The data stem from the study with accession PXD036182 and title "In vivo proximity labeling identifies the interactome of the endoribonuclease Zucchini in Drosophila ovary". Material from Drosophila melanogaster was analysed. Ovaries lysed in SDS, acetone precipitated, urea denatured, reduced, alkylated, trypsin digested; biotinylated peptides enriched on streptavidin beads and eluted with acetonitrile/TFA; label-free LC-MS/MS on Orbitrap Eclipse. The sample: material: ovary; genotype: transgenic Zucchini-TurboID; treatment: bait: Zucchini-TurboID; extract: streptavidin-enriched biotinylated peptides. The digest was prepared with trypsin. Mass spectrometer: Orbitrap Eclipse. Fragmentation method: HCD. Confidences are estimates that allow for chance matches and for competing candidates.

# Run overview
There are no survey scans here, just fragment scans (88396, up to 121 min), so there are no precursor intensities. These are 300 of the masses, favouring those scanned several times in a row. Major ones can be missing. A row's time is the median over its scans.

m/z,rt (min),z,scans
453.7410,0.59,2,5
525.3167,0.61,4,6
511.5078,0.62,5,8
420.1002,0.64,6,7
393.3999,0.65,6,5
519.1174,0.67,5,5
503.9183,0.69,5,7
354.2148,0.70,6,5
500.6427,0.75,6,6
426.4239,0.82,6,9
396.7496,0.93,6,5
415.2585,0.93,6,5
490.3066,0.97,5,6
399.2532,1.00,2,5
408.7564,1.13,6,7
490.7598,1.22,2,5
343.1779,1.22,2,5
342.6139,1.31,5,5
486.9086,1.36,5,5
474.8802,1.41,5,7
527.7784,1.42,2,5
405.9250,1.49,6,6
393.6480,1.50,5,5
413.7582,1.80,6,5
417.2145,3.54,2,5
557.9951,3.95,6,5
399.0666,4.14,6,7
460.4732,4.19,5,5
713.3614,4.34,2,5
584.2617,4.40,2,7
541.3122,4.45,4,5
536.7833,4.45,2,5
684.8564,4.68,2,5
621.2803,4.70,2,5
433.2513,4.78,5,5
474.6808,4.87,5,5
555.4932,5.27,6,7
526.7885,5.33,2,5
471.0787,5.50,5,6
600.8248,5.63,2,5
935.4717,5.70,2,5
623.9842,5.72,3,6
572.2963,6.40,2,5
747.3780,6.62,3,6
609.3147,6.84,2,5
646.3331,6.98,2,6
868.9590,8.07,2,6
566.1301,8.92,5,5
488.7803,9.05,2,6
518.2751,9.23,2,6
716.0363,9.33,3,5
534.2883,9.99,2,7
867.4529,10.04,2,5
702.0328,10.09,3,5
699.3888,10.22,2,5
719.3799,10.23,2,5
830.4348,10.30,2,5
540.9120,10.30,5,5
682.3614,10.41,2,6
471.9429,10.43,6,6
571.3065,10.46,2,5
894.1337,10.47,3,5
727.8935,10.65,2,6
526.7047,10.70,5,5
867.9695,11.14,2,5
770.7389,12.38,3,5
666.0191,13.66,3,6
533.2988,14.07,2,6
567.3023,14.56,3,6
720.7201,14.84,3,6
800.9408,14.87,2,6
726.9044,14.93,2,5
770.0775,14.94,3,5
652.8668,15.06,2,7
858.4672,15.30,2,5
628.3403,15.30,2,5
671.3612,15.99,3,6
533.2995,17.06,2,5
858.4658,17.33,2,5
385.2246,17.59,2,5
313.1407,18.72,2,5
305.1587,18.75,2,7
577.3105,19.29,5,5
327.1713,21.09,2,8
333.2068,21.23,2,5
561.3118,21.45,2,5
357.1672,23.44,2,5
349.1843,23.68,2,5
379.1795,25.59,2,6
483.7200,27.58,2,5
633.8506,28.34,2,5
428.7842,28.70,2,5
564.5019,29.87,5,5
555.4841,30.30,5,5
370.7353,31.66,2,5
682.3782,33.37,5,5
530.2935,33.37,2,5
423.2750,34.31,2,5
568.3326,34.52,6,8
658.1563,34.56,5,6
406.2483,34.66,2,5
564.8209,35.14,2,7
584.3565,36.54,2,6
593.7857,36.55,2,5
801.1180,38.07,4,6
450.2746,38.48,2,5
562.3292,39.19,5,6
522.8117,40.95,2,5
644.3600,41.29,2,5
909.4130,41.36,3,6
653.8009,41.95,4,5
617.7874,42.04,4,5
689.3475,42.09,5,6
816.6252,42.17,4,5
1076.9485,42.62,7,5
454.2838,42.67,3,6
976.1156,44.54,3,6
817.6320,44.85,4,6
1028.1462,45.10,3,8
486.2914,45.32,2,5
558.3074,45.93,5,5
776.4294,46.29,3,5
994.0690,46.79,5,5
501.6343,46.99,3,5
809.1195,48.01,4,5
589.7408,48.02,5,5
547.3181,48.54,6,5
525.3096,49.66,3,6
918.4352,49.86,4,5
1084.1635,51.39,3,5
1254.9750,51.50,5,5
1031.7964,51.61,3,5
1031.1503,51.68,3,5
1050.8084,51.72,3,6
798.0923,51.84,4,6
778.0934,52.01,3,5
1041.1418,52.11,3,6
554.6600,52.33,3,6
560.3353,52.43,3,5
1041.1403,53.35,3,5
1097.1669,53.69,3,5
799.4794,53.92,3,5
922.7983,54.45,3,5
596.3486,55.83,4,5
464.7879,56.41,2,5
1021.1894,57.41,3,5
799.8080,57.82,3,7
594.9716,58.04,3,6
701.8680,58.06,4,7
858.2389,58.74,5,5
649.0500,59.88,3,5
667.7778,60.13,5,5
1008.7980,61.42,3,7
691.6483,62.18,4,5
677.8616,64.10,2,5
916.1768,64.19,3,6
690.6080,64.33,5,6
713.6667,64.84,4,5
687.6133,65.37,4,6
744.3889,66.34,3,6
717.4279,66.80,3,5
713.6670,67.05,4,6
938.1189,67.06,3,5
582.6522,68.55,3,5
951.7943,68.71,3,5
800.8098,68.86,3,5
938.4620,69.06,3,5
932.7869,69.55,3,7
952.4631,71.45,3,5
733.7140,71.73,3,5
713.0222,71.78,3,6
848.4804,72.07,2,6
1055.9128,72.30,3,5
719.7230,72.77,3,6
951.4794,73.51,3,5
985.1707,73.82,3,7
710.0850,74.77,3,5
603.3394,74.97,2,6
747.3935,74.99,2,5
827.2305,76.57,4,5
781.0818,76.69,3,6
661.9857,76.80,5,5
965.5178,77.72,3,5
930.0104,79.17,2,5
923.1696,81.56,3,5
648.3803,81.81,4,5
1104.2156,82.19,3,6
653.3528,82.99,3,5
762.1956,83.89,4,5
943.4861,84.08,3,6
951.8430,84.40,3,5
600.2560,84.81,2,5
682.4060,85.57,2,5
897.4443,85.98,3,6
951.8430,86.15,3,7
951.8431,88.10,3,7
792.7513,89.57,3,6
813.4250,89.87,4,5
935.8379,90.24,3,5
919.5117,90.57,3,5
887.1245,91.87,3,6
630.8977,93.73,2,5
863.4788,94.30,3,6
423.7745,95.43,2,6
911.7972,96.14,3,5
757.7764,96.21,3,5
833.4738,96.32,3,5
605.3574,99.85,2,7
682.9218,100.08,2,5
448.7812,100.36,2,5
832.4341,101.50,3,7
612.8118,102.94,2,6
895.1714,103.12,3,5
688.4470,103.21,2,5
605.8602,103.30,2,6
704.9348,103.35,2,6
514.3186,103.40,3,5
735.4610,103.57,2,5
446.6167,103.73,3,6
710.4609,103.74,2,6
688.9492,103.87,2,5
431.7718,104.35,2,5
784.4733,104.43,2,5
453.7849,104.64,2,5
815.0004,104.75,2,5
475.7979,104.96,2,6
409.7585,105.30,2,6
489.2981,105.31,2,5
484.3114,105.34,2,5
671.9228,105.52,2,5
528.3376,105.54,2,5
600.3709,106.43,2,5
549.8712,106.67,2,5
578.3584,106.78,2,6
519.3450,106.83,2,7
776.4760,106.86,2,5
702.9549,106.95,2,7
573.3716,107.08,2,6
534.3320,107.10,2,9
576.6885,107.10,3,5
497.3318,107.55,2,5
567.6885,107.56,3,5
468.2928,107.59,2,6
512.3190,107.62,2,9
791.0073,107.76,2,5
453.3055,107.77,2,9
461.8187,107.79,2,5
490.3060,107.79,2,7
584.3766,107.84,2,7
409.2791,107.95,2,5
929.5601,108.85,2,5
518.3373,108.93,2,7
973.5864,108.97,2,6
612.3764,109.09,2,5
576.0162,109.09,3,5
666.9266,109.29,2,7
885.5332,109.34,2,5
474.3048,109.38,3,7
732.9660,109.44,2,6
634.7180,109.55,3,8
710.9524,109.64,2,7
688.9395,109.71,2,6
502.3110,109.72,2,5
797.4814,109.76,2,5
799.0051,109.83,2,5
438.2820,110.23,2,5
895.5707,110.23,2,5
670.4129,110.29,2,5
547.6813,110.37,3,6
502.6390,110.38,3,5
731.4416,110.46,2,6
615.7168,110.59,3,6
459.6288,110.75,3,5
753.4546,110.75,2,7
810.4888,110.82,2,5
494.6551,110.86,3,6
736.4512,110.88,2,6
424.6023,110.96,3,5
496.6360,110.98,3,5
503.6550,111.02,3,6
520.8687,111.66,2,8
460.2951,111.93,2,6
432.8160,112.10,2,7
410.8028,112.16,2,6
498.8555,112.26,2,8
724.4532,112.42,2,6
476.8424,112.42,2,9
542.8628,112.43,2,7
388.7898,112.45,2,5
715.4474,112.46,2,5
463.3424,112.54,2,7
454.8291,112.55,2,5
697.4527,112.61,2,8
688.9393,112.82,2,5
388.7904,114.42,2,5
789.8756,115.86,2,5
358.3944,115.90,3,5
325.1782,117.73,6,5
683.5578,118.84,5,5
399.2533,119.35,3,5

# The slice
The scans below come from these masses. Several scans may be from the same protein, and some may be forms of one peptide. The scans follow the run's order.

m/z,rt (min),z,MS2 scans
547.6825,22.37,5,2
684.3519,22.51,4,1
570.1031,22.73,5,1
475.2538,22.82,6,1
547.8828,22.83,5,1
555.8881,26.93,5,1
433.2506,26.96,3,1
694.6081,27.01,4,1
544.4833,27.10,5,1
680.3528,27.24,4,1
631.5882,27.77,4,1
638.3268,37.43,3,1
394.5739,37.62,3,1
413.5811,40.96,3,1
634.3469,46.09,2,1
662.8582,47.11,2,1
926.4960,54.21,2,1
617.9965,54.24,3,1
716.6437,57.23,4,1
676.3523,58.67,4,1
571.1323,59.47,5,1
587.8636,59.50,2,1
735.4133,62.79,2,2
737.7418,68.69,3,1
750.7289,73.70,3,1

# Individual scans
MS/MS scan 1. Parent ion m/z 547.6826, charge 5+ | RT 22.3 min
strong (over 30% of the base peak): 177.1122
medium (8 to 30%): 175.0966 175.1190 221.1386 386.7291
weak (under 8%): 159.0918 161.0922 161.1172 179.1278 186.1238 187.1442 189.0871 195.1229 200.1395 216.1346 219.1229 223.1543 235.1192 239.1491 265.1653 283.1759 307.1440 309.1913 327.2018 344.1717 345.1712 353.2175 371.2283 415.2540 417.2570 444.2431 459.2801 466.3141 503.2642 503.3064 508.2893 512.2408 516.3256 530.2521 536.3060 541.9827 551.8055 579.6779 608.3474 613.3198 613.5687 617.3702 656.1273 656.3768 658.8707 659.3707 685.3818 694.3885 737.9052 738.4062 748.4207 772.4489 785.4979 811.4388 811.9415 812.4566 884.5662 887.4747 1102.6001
Assignments:
y2	307.1440
y4	503.2642
y5	659.3707
y6	772.4489
y6(2+)	386.7291
y7	887.4747
y7(2+)	444.2431
y8(2+)	508.2893
y9	1102.6001
y9(2+)	551.8055
y10(2+)	608.3474
y11(2+)	658.8707
y12(2+)	694.3885
y13(2+)	737.9052
y14(2+)	811.4388
b2	189.0871
y12-18(2+)	685.3818
a2	161.0922
internal-IRPV	466.3141
y13(2+) isotope	738.4062
y14(2+) isotope	811.9415
Top candidate: STPHGKQVM(ox)MFSATLSKDIRPVC(cam)K (prob. 0.50); or STPHGKQVMM(ox)FSATLSKDIRPVC(cam)K (prob. 0.50)
The peaks do not settle the modification site.
Protein: ATP-dependent RNA helicase WM6 (Hel25E, Q27268)

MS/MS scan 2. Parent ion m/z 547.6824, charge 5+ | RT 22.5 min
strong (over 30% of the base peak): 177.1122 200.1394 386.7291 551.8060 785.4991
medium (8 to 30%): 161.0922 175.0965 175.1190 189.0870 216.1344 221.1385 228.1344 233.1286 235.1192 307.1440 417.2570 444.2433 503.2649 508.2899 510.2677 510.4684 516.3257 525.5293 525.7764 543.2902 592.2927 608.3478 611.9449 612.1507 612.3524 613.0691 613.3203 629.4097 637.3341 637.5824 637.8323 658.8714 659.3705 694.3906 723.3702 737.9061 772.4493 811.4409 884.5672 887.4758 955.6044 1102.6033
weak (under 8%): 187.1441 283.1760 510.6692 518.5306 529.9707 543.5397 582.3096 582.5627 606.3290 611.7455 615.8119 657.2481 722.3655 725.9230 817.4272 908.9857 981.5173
Assignments:
y2	307.1440
y4	503.2649
y5	659.3705
y6	772.4493
y6(2+)	386.7291
y7	887.4758
y7(2+)	444.2433
y8(2+)	508.2899
y9	1102.6033
y9(2+)	551.8060
y10(2+)	608.3478
y11(2+)	658.8714
y12(2+)	694.3906
y13(2+)	737.9061
y14(2+)	811.4409
b2	189.0870
y9-17(2+)	543.2902
b8-18	817.4272
a2	161.0922
Top candidate: STPHGKQVM(ox)MFSATLSKDIRPVC(cam)K (prob. 0.55); or STPHGKQVMM(ox)FSATLSKDIRPVC(cam)K (prob. 0.45)
The peaks do not settle the modification site.
Protein: ATP-dependent RNA helicase WM6 (Hel25E, Q27268)

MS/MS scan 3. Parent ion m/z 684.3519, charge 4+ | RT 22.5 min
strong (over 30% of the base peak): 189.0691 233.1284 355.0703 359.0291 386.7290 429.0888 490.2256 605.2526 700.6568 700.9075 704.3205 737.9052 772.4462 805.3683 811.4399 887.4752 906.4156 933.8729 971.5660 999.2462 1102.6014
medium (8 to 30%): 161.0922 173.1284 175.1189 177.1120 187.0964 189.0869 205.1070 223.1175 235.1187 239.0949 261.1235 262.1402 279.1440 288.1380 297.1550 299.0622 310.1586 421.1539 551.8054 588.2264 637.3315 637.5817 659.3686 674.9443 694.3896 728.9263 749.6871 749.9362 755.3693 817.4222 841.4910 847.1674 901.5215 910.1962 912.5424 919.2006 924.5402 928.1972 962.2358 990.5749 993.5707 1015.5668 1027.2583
Assignments:
y5	659.3686
y6	772.4462
y6(2+)	386.7290
y7	887.4752
y8	1015.5668
y9	1102.6014
y9(2+)	551.8054
y12(2+)	694.3896
y13(2+)	737.9052
y14(2+)	811.4399
y22(4+)	637.3315
b2	189.0869
a2	161.0922
y22(4+) isotope	637.5817
Top candidate: STPHGKQVM(ox)MFSATLSKDIRPVC(cam)K (prob. 0.50); or STPHGKQVMM(ox)FSATLSKDIRPVC(cam)K (prob. 0.40)
The peaks do not settle the modification site.
Protein: ATP-dependent RNA helicase WM6 (Hel25E, Q27268)

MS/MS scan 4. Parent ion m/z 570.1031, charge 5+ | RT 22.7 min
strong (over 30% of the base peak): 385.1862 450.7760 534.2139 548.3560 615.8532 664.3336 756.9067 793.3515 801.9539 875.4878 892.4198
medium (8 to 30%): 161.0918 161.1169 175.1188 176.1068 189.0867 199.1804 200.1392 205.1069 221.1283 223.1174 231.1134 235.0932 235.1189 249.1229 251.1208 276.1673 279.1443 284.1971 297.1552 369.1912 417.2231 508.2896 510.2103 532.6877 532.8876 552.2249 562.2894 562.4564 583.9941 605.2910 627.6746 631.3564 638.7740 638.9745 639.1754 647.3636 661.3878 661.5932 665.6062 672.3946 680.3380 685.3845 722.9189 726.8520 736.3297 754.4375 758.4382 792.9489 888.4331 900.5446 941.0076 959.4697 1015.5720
Assignments:
y5	631.3564
y7	900.5446
y7(2+)	450.7760
y8	1015.5720
y8(2+)	508.2896
y10(2+)	615.8532
y11(2+)	672.3946
y12(2+)	722.9189
y13(2+)	758.4382
y14(2+)	801.9539
y15(2+)	875.4878
y15(3+)	583.9941
y16(2+)	941.0076
y16(3+)	627.6746
b2	189.0867
y14-18(2+)	792.9489
a2	161.0918
internal-PHGKQV	647.3636
Top candidate: STPHGKQVMMFSATLSKDIRPVC(cam)KK (prob. 0.90)
Protein: ATP-dependent RNA helicase WM6 (Hel25E, Q27268)

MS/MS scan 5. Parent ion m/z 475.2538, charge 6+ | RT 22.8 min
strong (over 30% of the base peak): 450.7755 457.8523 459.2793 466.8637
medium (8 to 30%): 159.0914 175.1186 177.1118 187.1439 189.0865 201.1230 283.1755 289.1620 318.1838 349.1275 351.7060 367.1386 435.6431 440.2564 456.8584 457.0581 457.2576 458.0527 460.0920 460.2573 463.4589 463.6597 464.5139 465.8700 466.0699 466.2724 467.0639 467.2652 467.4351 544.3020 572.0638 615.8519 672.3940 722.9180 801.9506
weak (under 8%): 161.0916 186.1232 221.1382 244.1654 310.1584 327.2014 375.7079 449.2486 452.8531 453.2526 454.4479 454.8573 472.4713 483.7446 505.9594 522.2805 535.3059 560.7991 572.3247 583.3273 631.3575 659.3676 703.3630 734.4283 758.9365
The same neutral mass as scan 4, in a different charge state and at about the same time. The peaks in common include scan 4's b2, y5, y7(2+), y10(2+), y11(2+), y12(2+) and y14(2+).
Assignments:
y5	631.3575
y7(2+)	450.7755
y10(2+)	615.8519
y11(2+)	672.3940
y12(2+)	722.9180
y13(3+)	505.9594
y14(2+)	801.9506
b2	189.0865
b9(2+)	483.7446
a2	161.0916
Top candidate: STPHGKQVMMFSATLSKDIRPVC(cam)KK (prob. 0.90)
Protein: ATP-dependent RNA helicase WM6 (Hel25E, Q27268)

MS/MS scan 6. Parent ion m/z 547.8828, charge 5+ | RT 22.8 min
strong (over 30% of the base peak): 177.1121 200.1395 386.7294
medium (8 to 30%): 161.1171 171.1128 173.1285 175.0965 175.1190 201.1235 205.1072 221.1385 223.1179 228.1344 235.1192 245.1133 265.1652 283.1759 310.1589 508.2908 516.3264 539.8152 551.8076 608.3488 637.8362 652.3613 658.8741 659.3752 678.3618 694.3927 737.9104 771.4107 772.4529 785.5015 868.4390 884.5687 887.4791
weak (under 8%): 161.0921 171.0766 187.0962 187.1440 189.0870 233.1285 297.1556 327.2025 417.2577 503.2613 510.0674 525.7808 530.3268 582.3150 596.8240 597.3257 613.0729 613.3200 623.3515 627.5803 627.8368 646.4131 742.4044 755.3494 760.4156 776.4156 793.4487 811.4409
Assignments:
y4	503.2613
y6	772.4529
y6(2+)	386.7294
y7	887.4791
y8(2+)	508.2908
y9(2+)	551.8076
y10(2+)	608.3488
y11(2+)	658.8741
y12(2+)	694.3927
y13(2+)	737.9104
y14(2+)	811.4409
y20(3+)	771.4107
y22(5+)	510.0674
b2	189.0870
b2-18	171.0766
a2	161.0921
y11(2+) isotope	659.3752
Top candidate: STPHGKQVM(ox)MFSATLSKDIRPVC(cam)K as its M+1 isotope (prob. 0.50); or STPHGKQVMM(ox)FSATLSKDIRPVC(cam)K as its M+1 isotope (prob. 0.45)
The peaks do not settle the modification site.
Protein: ATP-dependent RNA helicase WM6 (Hel25E, Q27268)

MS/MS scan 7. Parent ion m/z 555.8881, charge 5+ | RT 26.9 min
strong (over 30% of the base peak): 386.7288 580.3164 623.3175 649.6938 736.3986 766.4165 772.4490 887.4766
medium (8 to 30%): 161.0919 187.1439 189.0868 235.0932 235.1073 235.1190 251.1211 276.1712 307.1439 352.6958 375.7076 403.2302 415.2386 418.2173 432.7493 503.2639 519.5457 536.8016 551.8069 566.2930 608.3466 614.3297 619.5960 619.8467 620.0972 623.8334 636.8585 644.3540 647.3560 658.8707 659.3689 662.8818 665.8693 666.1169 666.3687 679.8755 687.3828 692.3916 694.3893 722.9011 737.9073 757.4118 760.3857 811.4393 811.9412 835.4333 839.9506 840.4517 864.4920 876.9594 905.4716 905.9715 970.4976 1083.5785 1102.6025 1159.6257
Against scan 4, the neutral mass is about 71.08 Da lighter. Recurring here: scan 4's b2. Moved by the same mass, divided by the ion's charge: scan 4's y10(2+) to 580.3164 (y9(2+) here), y11(2+) to 636.8585 (y10(2+) here), y12(2+) to 687.3828 (y11(2+) here), y13(2+) to 722.9011 (y12(2+) here), y14(2+) to 766.4165 (y13(2+) here).
Assignments:
y2	307.1439
y4	503.2639
y5	659.3689
y6	772.4490
y6(2+)	386.7288
y7	887.4766
y8(2+)	536.8016
y9	1159.6257
y9(2+)	580.3164
y10(2+)	636.8585
y11(2+)	687.3828
y12(2+)	722.9011
y13(2+)	766.4165
y14(2+)	839.9506
y15(2+)	905.4716
b2	189.0868
y13-18(2+)	757.4118
a2	161.0919
y14(2+) isotope	840.4517
y15(2+) isotope	905.9715
Top candidate: STPHGKQVMMFSATLSK(cam)DIRPVC(cam)K (prob. 0.70)
Protein: ATP-dependent RNA helicase WM6 (Hel25E, Q27268), if the peptide is right

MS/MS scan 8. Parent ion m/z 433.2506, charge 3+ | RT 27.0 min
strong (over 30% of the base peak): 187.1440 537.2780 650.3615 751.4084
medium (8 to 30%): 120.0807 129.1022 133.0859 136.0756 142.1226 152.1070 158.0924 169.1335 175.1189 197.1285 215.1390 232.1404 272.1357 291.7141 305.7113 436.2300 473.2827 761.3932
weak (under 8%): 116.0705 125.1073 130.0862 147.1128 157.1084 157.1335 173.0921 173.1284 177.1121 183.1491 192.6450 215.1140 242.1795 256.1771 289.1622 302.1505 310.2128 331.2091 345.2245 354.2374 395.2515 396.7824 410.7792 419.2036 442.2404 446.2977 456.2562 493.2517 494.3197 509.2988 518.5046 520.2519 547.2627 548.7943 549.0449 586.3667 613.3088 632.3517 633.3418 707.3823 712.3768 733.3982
Assignments:
y1	175.1189
y2	232.1404
y3	345.2245
y4	473.2827
y5	586.3667
b6	613.3088
b7	712.3768
y1-18	157.1084
y1-17	158.0924
y2-17	215.1140
y4-17	456.2562
y10-17(2+)	548.7943
a2	157.1335
imm Y	136.0756
Top candidate: ALGHAYVIQLGR (prob. 0.99)
Protein: Exportin-1 (emb, Q9TVM2)

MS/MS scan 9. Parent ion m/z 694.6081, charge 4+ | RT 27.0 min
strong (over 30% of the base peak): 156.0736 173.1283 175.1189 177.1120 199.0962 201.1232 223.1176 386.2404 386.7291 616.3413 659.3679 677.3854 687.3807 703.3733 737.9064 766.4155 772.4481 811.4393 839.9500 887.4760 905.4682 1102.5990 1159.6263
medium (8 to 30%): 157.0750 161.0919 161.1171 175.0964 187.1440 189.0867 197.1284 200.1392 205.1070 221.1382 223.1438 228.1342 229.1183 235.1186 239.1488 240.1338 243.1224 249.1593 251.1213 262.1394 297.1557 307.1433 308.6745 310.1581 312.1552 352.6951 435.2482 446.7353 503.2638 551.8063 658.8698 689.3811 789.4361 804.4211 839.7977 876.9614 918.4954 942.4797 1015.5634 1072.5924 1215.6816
Assignments:
y2	307.1433
y4	503.2638
y5	659.3679
y6	772.4481
y6(2+)	386.7291
y7	887.4760
y8	1015.5634
y9	1102.5990
y9(2+)	551.8063
y10	1215.6816
y11(2+)	658.8698
y13(2+)	737.9064
y14(2+)	811.4393
y15(2+)	876.9614
y16(2+)	942.4797
b2	189.0867
b8(2+)	446.7353
a2	161.0919
Top candidate: STPH(cam)GKQVMMFSATLSKDIRPVC(cam)K (prob. 0.35); or STPHGK(cam)QVMMFSATLSKDIRPVC(cam)K (prob. 0.30); or (cam)-STPHGKQVMMFSATLSKDIRPVC(cam)K (prob. 0.05)
The peaks do not settle the modification site.
Protein: ATP-dependent RNA helicase WM6 (Hel25E, Q27268), if the peptide is right

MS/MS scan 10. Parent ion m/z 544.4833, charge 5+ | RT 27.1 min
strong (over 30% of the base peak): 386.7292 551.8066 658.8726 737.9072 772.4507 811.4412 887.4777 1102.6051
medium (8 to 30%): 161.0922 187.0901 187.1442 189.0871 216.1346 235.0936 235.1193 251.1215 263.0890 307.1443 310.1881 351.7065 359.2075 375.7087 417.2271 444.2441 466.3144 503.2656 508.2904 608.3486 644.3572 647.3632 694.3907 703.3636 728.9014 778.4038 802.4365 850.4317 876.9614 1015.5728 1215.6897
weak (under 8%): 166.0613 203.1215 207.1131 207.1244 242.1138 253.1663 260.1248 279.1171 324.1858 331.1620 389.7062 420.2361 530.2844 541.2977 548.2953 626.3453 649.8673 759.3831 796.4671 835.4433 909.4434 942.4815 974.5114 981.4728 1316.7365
Compared with scan 4, the neutral mass is about 128.10 Da lighter. The peaks in common include that scan's b2. Shifted by that mass, divided by the ion's charge: that scan's y5 to 503.2656 (y4 here), y7 to 772.4507 (y6 here), y7(2+) to 386.7292 (y6(2+) here), y8 to 887.4777 (y7 here), y8(2+) to 444.2441 (y7(2+) here).
Assignments:
y2	307.1443
y4	503.2656
y6	772.4507
y6(2+)	386.7292
y7	887.4777
y7(2+)	444.2441
y8	1015.5728
y8(2+)	508.2904
y9	1102.6051
y9(2+)	551.8066
y10	1215.6897
y10(2+)	608.3486
y11	1316.7365
y11(2+)	658.8726
y12(2+)	694.3907
y13(2+)	737.9072
y14(2+)	811.4412
y14(3+)	541.2977
y15(2+)	876.9614
y16(2+)	942.4815
b2	189.0871
b8	835.4433
y11-18(2+)	649.8673
y13-18(2+)	728.9014
y14-18(2+)	802.4365
a2	161.0922
internal-PH-28	207.1244
internal-SK	216.1346
internal-MM-28	235.0936
internal-PH	235.1193
internal-SAT-18	242.1138
internal-MF-28	251.1215
internal-SAT	260.1248
internal-MM	263.0890
internal-MF	279.1171
internal-SKD	331.1620
internal-PHGK	420.2361
internal-IRPV	466.3144
internal-PHGKQ	548.2953
internal-PHGKQV	647.3632
Top candidate: STPHGKQVMMFSATLSKDIRPVC(cam)K (prob. 0.99)
Protein: ATP-dependent RNA helicase WM6 (Hel25E, Q27268)

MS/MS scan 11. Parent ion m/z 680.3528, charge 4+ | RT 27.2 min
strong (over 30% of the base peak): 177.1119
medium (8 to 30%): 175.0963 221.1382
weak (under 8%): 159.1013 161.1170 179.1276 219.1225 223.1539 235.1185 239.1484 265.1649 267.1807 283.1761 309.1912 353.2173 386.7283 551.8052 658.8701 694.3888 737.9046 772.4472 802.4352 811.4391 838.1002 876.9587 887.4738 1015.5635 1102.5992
Same neutral mass as scan 10, in a different charge state and at about the same time. Shared peaks include scan 10's y8, y9, y9(2+), y11(2+), y12(2+), y13(2+), y14(2+) and y15(2+).
Assignments:
y6	772.4472
y6(2+)	386.7283
y7	887.4738
y8	1015.5635
y9	1102.5992
y9(2+)	551.8052
y11(2+)	658.8701
y12(2+)	694.3888
y13(2+)	737.9046
y14(2+)	811.4391
y15(2+)	876.9587
y14-18(2+)	802.4352
Top candidate: STPHGKQVMMFSATLSKDIRPVC(cam)K (prob. 0.90)
Protein: ATP-dependent RNA helicase WM6 (Hel25E, Q27268)

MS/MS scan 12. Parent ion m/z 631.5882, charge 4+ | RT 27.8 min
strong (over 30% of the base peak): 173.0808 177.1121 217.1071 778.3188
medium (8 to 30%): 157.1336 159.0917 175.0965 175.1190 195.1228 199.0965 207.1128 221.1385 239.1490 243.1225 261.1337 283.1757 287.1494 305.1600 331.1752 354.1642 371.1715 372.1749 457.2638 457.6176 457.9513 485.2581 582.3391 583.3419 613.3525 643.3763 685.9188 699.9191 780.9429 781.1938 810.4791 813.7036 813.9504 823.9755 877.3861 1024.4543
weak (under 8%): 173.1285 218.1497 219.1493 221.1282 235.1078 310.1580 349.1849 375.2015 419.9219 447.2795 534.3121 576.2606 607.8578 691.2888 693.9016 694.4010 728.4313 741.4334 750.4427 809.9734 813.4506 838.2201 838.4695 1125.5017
Assignments:
y2	218.1497
y5	576.2606
y6	691.2888
y7	778.3188
y8	877.3861
y9	1024.4543
y10	1125.5017
b12(2+)	607.8578
b13(2+)	643.3763
b14(2+)	699.9191
b15(2+)	750.4427
b16(2+)	823.9755
b15-18(2+)	741.4334
Top candidate: VARAGRFGTKGLAITFVSDENDAK (prob. 0.90)
Protein: ATP-dependent RNA helicase WM6 (Hel25E, Q27268)

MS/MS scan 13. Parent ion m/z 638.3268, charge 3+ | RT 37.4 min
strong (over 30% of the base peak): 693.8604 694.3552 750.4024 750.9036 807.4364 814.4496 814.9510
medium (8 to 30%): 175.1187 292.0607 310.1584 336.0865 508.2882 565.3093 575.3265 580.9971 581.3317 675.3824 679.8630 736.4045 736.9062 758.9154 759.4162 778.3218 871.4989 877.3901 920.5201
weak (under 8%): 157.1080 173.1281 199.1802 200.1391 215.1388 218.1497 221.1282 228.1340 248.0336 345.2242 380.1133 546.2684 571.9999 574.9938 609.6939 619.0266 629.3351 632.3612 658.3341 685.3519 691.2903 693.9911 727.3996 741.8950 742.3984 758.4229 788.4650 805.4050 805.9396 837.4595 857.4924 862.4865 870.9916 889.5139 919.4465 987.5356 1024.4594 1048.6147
Relative to scan 12, this peptide measures about 610.37 Da lighter. Shared peaks include that scan's y2, y6, y7, y8 and y9.
Assignments:
y2	218.1497
y6	691.2903
y7	778.3218
y8	877.3901
y9	1024.4594
b7	675.3824
b8	788.4650
b9	889.5139
y2-18	200.1391
b9-18	871.4989
Top candidate: FGTKGLAITFVSDENDAK (prob. 0.90)
Protein: ATP-dependent RNA helicase WM6 (Hel25E, Q27268)
Looks chimeric with: RPYEKARLDQELKIIGEYGLR (4+, m/z 637.61): y1 175.1187, y3 345.2242, y4 508.2882, b4 546.2684, y6 694.3552, y7 807.4364, y8 920.5201, y9 1048.6147

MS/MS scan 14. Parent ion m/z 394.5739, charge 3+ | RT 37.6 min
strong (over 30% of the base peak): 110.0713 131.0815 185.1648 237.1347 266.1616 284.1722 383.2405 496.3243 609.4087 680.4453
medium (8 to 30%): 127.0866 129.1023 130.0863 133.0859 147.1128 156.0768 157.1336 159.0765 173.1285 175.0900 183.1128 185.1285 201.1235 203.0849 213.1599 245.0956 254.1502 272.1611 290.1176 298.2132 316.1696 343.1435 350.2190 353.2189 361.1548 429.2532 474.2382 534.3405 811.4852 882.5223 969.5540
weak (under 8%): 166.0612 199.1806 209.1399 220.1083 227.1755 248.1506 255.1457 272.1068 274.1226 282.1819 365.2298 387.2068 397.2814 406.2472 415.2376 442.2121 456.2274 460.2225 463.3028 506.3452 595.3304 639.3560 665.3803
Assignments:
y1	147.1128
y2	284.1722
y3	383.2405
y4	496.3243
y5	609.4087
y6	680.4453
y7	811.4852
y7(2+)	406.2472
y8	882.5223
y9	969.5540
b2	213.1599
y1-18	129.1023
y1-17	130.0863
y2-18	266.1616
y3-18	365.2298
b3-18	282.1819
b4-18	353.2189
a2	185.1648
internal-SA-28	131.0815
internal-AI-28	157.1336
internal-SA	159.0765
internal-LS-28	173.1285
internal-AM-28	175.0900
internal-LS-18	183.1128
internal-AI	185.1285
internal-II-28	199.1806
internal-LS	201.1235
internal-AM	203.0849
internal-VH-28	209.1399
internal-II	227.1755
internal-VH	237.1347
internal-LSA-18	254.1502
internal-SAM-18	272.1068
internal-LSA	272.1611
internal-AMA	274.1226
internal-SAM	290.1176
internal-AII	298.2132
internal-MAI	316.1696
internal-IVH	350.2190
internal-SAMA	361.1548
internal-AMAI	387.2068
internal-AIIV	397.2814
internal-MAII	429.2532
internal-IIVH	463.3028
imm H	110.0713
Top candidate: VLSAMAIIVHK (prob. 0.99)
Protein: Exportin-1 (emb, Q9TVM2)

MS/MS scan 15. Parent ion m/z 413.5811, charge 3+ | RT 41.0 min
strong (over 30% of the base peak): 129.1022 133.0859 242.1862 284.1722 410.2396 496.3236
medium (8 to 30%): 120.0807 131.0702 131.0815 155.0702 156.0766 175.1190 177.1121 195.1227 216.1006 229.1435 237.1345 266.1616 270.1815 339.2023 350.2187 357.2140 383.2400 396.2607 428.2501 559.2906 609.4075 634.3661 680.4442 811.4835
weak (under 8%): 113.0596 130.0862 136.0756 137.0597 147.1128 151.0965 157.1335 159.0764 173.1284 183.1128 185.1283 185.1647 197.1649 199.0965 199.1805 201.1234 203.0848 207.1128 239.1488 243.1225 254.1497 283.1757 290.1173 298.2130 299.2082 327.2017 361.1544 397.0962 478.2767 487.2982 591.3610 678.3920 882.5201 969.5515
Relative to scan 14, this peptide measures about 57.02 Da heavier. Recurring here: scan 14's y2, y3, y4, y5, y6, y7, y8 and y9. Shifted by that mass: that scan's b2 to 270.1815.
Assignments:
y1	147.1128
y2	284.1722
y3	383.2400
y4	496.3236
y5	609.4075
y6	680.4442
y7	811.4835
y8	882.5201
y9	969.5515
b2	270.1815
b3	357.2140
b4	428.2501
b5	559.2906
y1-17	130.0862
y2-18	266.1616
b3-18	339.2023
b4-18	410.2396
a1	129.1022
a2	242.1862
internal-SA-28	131.0815
internal-AI-28	157.1335
internal-SA	159.0764
internal-LS-28	173.1284
internal-LS-18	183.1128
internal-AI	185.1283
internal-LS	201.1234
internal-AM	203.0848
internal-VH	237.1345
internal-SAM	290.1173
internal-AII	298.2130
internal-IVH	350.2187
internal-SAMA	361.1544
Top candidate: (cam)-VLSAMAIIVHK (prob. 0.75)
Protein: Exportin-1 (emb, Q9TVM2), if the peptide is right

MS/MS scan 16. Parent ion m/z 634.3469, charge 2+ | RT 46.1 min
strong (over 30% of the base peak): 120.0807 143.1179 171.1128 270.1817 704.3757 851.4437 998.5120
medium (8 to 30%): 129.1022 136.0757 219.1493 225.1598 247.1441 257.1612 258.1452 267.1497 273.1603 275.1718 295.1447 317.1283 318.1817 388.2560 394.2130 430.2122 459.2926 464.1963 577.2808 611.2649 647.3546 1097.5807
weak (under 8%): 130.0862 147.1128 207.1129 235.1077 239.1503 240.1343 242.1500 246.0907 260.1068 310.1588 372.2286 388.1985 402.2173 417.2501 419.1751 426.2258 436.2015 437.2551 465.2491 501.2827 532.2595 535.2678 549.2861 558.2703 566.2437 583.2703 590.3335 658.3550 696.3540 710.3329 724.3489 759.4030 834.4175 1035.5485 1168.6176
Assignments:
y1	147.1128
y2	275.1718
y3	388.2560
y4	459.2926
y5	590.3335
y6	647.3546
y7	704.3757
y8	851.4437
y8(2+)	426.2258
y9	998.5120
y10	1097.5807
y11	1168.6176
b2	171.1128
b3	270.1817
b4	417.2501
y1-18	129.1022
y1-17	130.0862
y2-18	257.1612
y2-17	258.1452
y8-17	834.4175
a2	143.1179
internal-VF-28	219.1493
internal-IQ	242.1500
internal-GGM	246.0907
internal-VF	247.1441
internal-GMA	260.1068
internal-FF-28	267.1497
internal-FF	295.1447
internal-GGMA	317.1283
internal-AVF	318.1817
internal-VFF	394.2130
internal-AVFF	465.2491
imm F	120.0807
Top candidate: VAVFFGGMAIQK (prob. 0.99)
Protein: ATP-dependent RNA helicase WM6 (Hel25E, Q27268)

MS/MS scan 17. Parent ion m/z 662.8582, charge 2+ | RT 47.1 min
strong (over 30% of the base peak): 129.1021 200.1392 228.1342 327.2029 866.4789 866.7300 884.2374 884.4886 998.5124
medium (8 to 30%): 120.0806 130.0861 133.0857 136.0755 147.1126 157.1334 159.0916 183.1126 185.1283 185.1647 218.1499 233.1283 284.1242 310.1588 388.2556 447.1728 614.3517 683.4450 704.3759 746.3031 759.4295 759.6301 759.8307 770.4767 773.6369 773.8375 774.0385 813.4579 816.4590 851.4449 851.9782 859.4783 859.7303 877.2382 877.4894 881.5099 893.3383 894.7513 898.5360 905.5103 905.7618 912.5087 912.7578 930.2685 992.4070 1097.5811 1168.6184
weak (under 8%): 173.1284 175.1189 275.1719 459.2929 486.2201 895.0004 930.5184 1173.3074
Compared with scan 16, this peptide measures about 57.02 Da heavier. Shared peaks include scan 16's y2, y3, y4, y7, y8, y9, y10 and y11. Moved by the same mass: scan 16's b2 to 228.1342, b3 to 327.2029.
Assignments:
y1	147.1126
y2	275.1719
y3	388.2556
y4	459.2929
y7	704.3759
y8	851.4449
y9	998.5124
y10	1097.5811
y11	1168.6184
b2	228.1342
b3	327.2029
y1-17	130.0861
a1	129.1021
a2	200.1392
internal-AI-28	157.1334
internal-AI	185.1283
imm F	120.0806
Top candidate: (cam)-VAVFFGGMAIQK (prob. 0.85)
Protein: ATP-dependent RNA helicase WM6 (Hel25E, Q27268)

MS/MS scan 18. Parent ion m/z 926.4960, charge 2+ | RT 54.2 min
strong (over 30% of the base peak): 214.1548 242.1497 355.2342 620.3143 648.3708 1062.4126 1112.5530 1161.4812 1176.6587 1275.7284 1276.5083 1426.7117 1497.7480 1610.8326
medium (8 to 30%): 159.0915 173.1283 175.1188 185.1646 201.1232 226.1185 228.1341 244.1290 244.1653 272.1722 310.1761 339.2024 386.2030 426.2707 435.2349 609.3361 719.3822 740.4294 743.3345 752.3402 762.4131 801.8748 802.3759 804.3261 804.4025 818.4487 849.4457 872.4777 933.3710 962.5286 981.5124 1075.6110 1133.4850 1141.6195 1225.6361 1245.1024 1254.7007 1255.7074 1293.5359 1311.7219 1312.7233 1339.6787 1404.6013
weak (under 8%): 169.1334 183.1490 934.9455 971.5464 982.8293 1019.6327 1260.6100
Assignments:
y1	175.1188
y2	272.1722
y3	435.2349
y5	620.3143
y6	719.3822
y7	818.4487
y8	981.5124
y9	1112.5530
y10	1225.6361
y11	1339.6787
y12	1426.7117
y13	1497.7480
y14	1610.8326
b2	242.1497
b3	355.2342
b4	426.2707
b7	740.4294
b6-18	609.3361
a2	214.1548
internal-NI	228.1341
internal-IASN	386.2030
Top candidate: (cam)-AIIASNIMYVVGQYPR (prob. 0.70)
Protein: Exportin-1 (emb, Q9TVM2), if the peptide is right

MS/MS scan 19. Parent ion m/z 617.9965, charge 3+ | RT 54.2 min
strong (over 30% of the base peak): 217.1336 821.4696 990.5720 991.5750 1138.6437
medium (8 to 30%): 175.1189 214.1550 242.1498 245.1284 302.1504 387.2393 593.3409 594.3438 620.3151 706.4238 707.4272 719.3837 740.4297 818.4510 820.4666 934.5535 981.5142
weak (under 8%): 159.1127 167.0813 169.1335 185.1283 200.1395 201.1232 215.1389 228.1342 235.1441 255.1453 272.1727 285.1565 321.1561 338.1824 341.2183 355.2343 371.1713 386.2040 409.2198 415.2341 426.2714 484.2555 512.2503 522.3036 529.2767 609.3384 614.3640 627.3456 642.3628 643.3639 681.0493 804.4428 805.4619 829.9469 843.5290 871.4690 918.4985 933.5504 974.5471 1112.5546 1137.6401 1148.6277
Assignments:
y1	175.1189
y2	272.1727
y5	620.3151
y6	719.3837
y7	818.4510
y8	981.5142
y9	1112.5546
b2	242.1498
b3	355.2343
b4	426.2714
b6	627.3456
b7	740.4297
b8	871.4690
y2-17	255.1453
y5-17(2+)	302.1504
b6-18	609.3384
a2	214.1550
internal-VGQ	285.1565
internal-IASN	386.2040
Top candidate: (cam)-AIIASNIMYVVGQYPR (prob. 0.75)
Protein: Exportin-1 (emb, Q9TVM2), if the peptide is right

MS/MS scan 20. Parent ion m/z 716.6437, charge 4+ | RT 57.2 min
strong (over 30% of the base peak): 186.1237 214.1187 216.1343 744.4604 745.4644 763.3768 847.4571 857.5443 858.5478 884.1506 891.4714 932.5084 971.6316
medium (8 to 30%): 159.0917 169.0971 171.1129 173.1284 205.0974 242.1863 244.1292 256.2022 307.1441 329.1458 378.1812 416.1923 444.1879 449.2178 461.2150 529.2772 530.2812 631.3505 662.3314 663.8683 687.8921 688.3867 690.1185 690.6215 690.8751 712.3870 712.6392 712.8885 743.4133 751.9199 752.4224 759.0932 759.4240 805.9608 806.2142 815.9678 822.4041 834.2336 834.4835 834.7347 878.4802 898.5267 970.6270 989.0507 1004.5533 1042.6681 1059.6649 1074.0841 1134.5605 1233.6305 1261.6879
Assignments:
y2	307.1441
y3	378.1812
y4	449.2178
y6	662.3314
y7	763.3768
y8	891.4714
y9	1004.5533
y12	1261.6879
y12(2+)	631.3505
y13(2+)	687.8921
y14(2+)	751.9199
y15(2+)	815.9678
y20(2+)	1074.0841
y21(3+)	759.0932
y24(3+)	884.1506
b2	214.1187
b3	329.1458
b10	1134.5605
b11	1233.6305
y14-17(2+)	743.4133
a2	186.1237
precursor-17(4+)	712.3870
precursor-17(4+) isotope	712.6392
precursor-17(4+) 2nd isotope	712.8885
y14(2+) isotope	752.4224
y21(3+) isotope	759.4240
Top candidate: NVDFLKNMTAVKQLGSILKTNVAAC(cam)K (prob. 0.99)
Protein: Exportin-1 (emb, Q9TVM2)
Looks chimeric with: FGANAILGVSLAVAK (2+, m/z 715.92): b2 205.0974, b5 461.2150, y8 744.4604, y9 857.5443, y10 970.6270

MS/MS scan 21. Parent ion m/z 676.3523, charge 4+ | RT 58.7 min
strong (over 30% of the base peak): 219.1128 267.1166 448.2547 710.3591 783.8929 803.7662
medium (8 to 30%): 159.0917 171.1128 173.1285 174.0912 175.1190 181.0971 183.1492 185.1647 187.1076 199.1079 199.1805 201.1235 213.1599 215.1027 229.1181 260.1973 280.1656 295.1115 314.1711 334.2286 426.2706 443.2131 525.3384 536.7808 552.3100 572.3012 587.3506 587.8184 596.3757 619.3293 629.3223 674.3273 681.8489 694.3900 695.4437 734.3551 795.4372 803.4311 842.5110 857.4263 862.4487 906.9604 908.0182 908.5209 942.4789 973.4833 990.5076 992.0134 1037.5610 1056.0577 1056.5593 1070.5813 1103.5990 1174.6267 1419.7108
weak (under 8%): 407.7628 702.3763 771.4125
Assignments:
y2	260.1973
y5	619.3293
y6	734.3551
y7	862.4487
y8	990.5076
y9	1103.5990
y10	1174.6267
y10(2+)	587.8184
y12(2+)	681.8489
y13	1419.7108
y13(2+)	710.3591
y14(2+)	783.8929
y15(2+)	857.4263
y16(2+)	906.9604
y17(2+)	942.4789
y18(2+)	992.0134
y19(2+)	1056.0577
y22(3+)	803.4311
b2	295.1115
y8-17	973.4833
a2	267.1166
internal-VA	171.1128
internal-TV-28	173.1285
internal-PT-18	181.0971
internal-PT	199.1079
internal-TV	201.1235
internal-PTVK	426.2706
internal-PTVKV	525.3384
internal-PTVKVA	596.3757
y22(3+) isotope	803.7662
y19(2+) isotope	1056.5593
Top candidate: YMPTVKVAVFFGGMAIQKDEETLK (prob. 0.99)
Protein: ATP-dependent RNA helicase WM6 (Hel25E, Q27268)
Looks chimeric with: DVVELTFVPFGK (2+, m/z 675.87): b2 215.1027, b3 314.1711, b4 443.2131, y4 448.2547, y6 694.3900, y7 795.4372, y8 908.5209, y9 1037.5610

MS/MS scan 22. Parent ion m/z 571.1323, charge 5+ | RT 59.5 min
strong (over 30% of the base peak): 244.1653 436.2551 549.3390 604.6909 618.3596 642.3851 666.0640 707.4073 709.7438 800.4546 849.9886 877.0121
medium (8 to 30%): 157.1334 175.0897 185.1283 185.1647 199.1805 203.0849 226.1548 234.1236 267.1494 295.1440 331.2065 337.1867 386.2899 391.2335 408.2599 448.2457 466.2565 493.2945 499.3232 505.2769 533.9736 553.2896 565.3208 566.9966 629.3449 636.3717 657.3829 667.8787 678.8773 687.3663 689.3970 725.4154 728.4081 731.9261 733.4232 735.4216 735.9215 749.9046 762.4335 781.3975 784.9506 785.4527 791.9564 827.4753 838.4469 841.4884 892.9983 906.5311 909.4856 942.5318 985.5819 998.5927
Assignments:
y2	244.1653
y6	687.3663
y7	800.4546
y11(2+)	667.8787
y12(2+)	731.9261
y13(3+)	533.9736
y14(2+)	849.9886
y14(3+)	566.9966
y15(2+)	906.5311
y15(3+)	604.6909
y16(3+)	642.3851
y17(2+)	998.5927
y17(3+)	666.0640
y18(3+)	709.7438
y19(3+)	733.4232
y20(3+)	762.4335
b7	725.4154
y2-18	226.1548
b3-18	337.1867
b4-18	436.2551
b5-18	549.3390
b6-18	636.3717
b7-18	707.4073
b8-18	838.4469
b9-18	909.4856
b12-17(2+)	618.3596
internal-AI-28	157.1334
internal-AM-28	175.0897
internal-AI	185.1283
internal-AM	203.0849
Top candidate: EPKVLSAMAIIVHKLRQHITNEVPK (prob. 0.99)
Protein: Exportin-1 (emb, Q9TVM2)

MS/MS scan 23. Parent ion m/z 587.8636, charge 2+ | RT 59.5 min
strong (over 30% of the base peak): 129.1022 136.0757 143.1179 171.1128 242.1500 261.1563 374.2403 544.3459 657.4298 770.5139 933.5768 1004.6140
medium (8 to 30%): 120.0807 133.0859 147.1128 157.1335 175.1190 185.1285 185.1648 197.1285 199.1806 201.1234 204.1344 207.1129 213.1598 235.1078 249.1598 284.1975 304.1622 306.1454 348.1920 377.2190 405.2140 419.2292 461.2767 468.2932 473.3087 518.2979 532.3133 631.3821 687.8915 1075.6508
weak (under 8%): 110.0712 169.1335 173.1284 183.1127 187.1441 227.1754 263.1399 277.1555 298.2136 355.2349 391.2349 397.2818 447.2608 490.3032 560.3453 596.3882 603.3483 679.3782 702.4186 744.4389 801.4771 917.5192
Assignments:
y1	147.1128
y2	261.1563
y3	374.2403
y9	1004.6140
b2	284.1975
b3	447.2608
b4	560.3453
y1-18	129.1022
a1	143.1179
internal-LGA	242.1500
internal-AIL	298.2136
internal-LGAI	355.2349
internal-YLGA	405.2140
imm Y	136.0757
Top candidate: K(ac)LYLGAILNK (prob. 0.75); or (ac)-KLYLGAILNK (prob. 0.15)
The peaks do not settle the modification site.
Protein: AT21115p (GstD9-RA, E4NKK7)

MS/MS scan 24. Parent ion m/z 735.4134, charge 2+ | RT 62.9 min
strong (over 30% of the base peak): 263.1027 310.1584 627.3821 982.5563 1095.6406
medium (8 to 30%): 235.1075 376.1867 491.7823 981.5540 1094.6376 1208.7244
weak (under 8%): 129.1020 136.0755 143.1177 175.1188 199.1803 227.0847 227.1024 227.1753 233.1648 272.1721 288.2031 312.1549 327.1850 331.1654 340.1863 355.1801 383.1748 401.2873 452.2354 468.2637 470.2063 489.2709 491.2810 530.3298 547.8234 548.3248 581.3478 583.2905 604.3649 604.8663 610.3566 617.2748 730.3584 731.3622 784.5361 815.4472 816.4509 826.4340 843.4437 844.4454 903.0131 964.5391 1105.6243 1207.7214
Assignments:
y1	175.1188
y2	288.2031
y3	401.2873
y4	530.3298
y5	627.3821
y6	981.5540
y6(2+)	491.2810
y7	1094.6376
y7(2+)	547.8234
y8	1207.7214
y8(2+)	604.3649
b2	263.1027
b3	376.1867
b4	489.2709
b5	843.4437
y5-17	610.3566
a2	235.1075
a5	815.4472
internal-LL-28	199.1803
internal-PE	227.1024
internal-LL	227.1753
internal-PEI	340.1863
internal-K(bio)P	452.2354
internal-LK(bio)	468.2637
internal-LLK(bio)	581.3478
Top candidate: DFLLK(bio)PEILR (prob. 0.90)
Protein: ATP-dependent RNA helicase WM6 (Hel25E, Q27268)

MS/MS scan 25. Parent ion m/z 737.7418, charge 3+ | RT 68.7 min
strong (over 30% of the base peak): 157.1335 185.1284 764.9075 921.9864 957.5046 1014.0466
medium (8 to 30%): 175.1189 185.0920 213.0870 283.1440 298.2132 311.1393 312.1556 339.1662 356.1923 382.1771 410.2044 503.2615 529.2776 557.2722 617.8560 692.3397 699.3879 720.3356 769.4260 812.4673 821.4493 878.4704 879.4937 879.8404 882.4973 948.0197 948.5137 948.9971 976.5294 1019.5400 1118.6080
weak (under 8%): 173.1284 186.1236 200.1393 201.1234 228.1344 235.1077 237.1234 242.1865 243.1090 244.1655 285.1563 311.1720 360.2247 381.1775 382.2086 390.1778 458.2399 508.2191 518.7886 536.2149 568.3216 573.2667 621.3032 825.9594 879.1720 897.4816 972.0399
Assignments:
y1	175.1189
y8(2+)	518.7886
y9(2+)	568.3216
y10(2+)	617.8560
y11(2+)	699.3879
y12(2+)	764.9075
y13(2+)	821.4493
y14(2+)	878.4704
y15(2+)	921.9864
y16(2+)	957.5046
y17(2+)	1014.0466
b2	185.1284
b3	298.2132
y8-17	1019.5400
y9-17	1118.6080
y16-17(2+)	948.9971
a2	157.1335
internal-NI-28	200.1393
internal-NI	228.1344
internal-VGQ	285.1563
Top candidate: AIIASNIMYVVGQYPRFLR (prob. 0.99)
Protein: Exportin-1 (emb, Q9TVM2)

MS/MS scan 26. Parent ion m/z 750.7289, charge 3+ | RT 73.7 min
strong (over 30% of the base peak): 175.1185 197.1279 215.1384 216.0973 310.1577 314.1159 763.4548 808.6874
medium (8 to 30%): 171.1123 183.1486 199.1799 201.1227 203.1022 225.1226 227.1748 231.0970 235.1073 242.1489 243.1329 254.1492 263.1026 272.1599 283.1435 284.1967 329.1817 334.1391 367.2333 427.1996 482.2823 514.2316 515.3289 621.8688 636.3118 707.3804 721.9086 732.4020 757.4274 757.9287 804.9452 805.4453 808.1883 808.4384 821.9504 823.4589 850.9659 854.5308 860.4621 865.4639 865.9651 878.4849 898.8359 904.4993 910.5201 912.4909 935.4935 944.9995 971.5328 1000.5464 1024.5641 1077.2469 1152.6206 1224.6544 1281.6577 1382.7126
Assignments:
y1	175.1185
y4	482.2823
y7	763.4548
y8	910.5201
y9	1024.5641
y10	1152.6206
y11	1281.6577
y12	1382.7126
y14(2+)	804.9452
y16(2+)	912.4909
b3	314.1159
b4	427.1996
b5	514.2316
y15-17(2+)	860.4621
internal-AIG	242.1489
internal-ALS-18	254.1492
internal-ALS	272.1599
internal-VAL	284.1967
internal-LSQ	329.1817
y14(2+) isotope	805.4453
Top candidate: C(pyrocam)VALSQLLTEQNFPAIGIHR (prob. 0.70)
Protein: ATP-dependent RNA helicase WM6 (Hel25E, Q27268), if the peptide is right

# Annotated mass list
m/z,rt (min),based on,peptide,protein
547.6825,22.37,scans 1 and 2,STPHGKQVM(ox)MFSATLSKDIRPVC(cam)K (site uncertain),Hel25E
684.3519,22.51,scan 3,STPHGKQVM(ox)MFSATLSKDIRPVC(cam)K (site uncertain),Hel25E
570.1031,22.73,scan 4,STPHGKQVMMFSATLSKDIRPVC(cam)KK,Hel25E
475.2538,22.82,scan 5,STPHGKQVMMFSATLSKDIRPVC(cam)KK,Hel25E
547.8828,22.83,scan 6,STPHGKQVM(ox)MFSATLSKDIRPVC(cam)K as its M+1 isotope (site uncertain),Hel25E
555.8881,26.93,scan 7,STPHGKQVMMFSATLSK(cam)DIRPVC(cam)K (uncertain),"Hel25E, if the peptide is right"
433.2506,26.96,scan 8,ALGHAYVIQLGR,emb
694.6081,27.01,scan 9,STPH(cam)GKQVMMFSATLSKDIRPVC(cam)K (only a guess),"Hel25E, if the peptide is right"
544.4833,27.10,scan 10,STPHGKQVMMFSATLSKDIRPVC(cam)K,Hel25E
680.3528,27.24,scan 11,STPHGKQVMMFSATLSKDIRPVC(cam)K,Hel25E
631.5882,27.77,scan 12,VARAGRFGTKGLAITFVSDENDAK,Hel25E
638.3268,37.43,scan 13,FGTKGLAITFVSDENDAK,Hel25E
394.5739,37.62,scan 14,VLSAMAIIVHK,emb
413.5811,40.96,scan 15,(cam)-VLSAMAIIVHK (uncertain),"emb, if the peptide is right"
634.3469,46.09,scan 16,VAVFFGGMAIQK,Hel25E
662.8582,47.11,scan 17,(cam)-VAVFFGGMAIQK,Hel25E
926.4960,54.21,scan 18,(cam)-AIIASNIMYVVGQYPR (uncertain),"emb, if the peptide is right"
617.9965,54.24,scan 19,(cam)-AIIASNIMYVVGQYPR (uncertain),"emb, if the peptide is right"
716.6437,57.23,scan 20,NVDFLKNMTAVKQLGSILKTNVAAC(cam)K,emb
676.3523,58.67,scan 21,YMPTVKVAVFFGGMAIQKDEETLK,Hel25E
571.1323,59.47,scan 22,EPKVLSAMAIIVHKLRQHITNEVPK,emb
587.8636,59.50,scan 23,K(ac)LYLGAILNK (site uncertain),GstD9-RA
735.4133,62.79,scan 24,DFLLK(bio)PEILR,Hel25E
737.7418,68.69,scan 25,AIIASNIMYVVGQYPRFLR,emb
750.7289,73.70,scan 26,C(pyrocam)VALSQLLTEQNFPAIGIHR (uncertain),"Hel25E, if the peptide is right"

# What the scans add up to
- Scans 1, 2, 3, 4, 5, 6, 10, 11, 12, 13, 16, 17, 21 and 24: 7 peptides of ATP-dependent RNA helicase WM6 (Hel25E, Q27268). These scans cover residues 45-54, 136-159, 214-238 and 372-395 of its 424 residues. Scans 7, 9 and 26 may belong here too.
- Scans 8, 14, 20, 22 and 25: 5 peptides of Exportin-1 (emb, Q9TVM2). These scans cover residues 530-548, 667-704 and 790-814 of its 1063 residues. Scans 15, 18 and 19 may belong here too.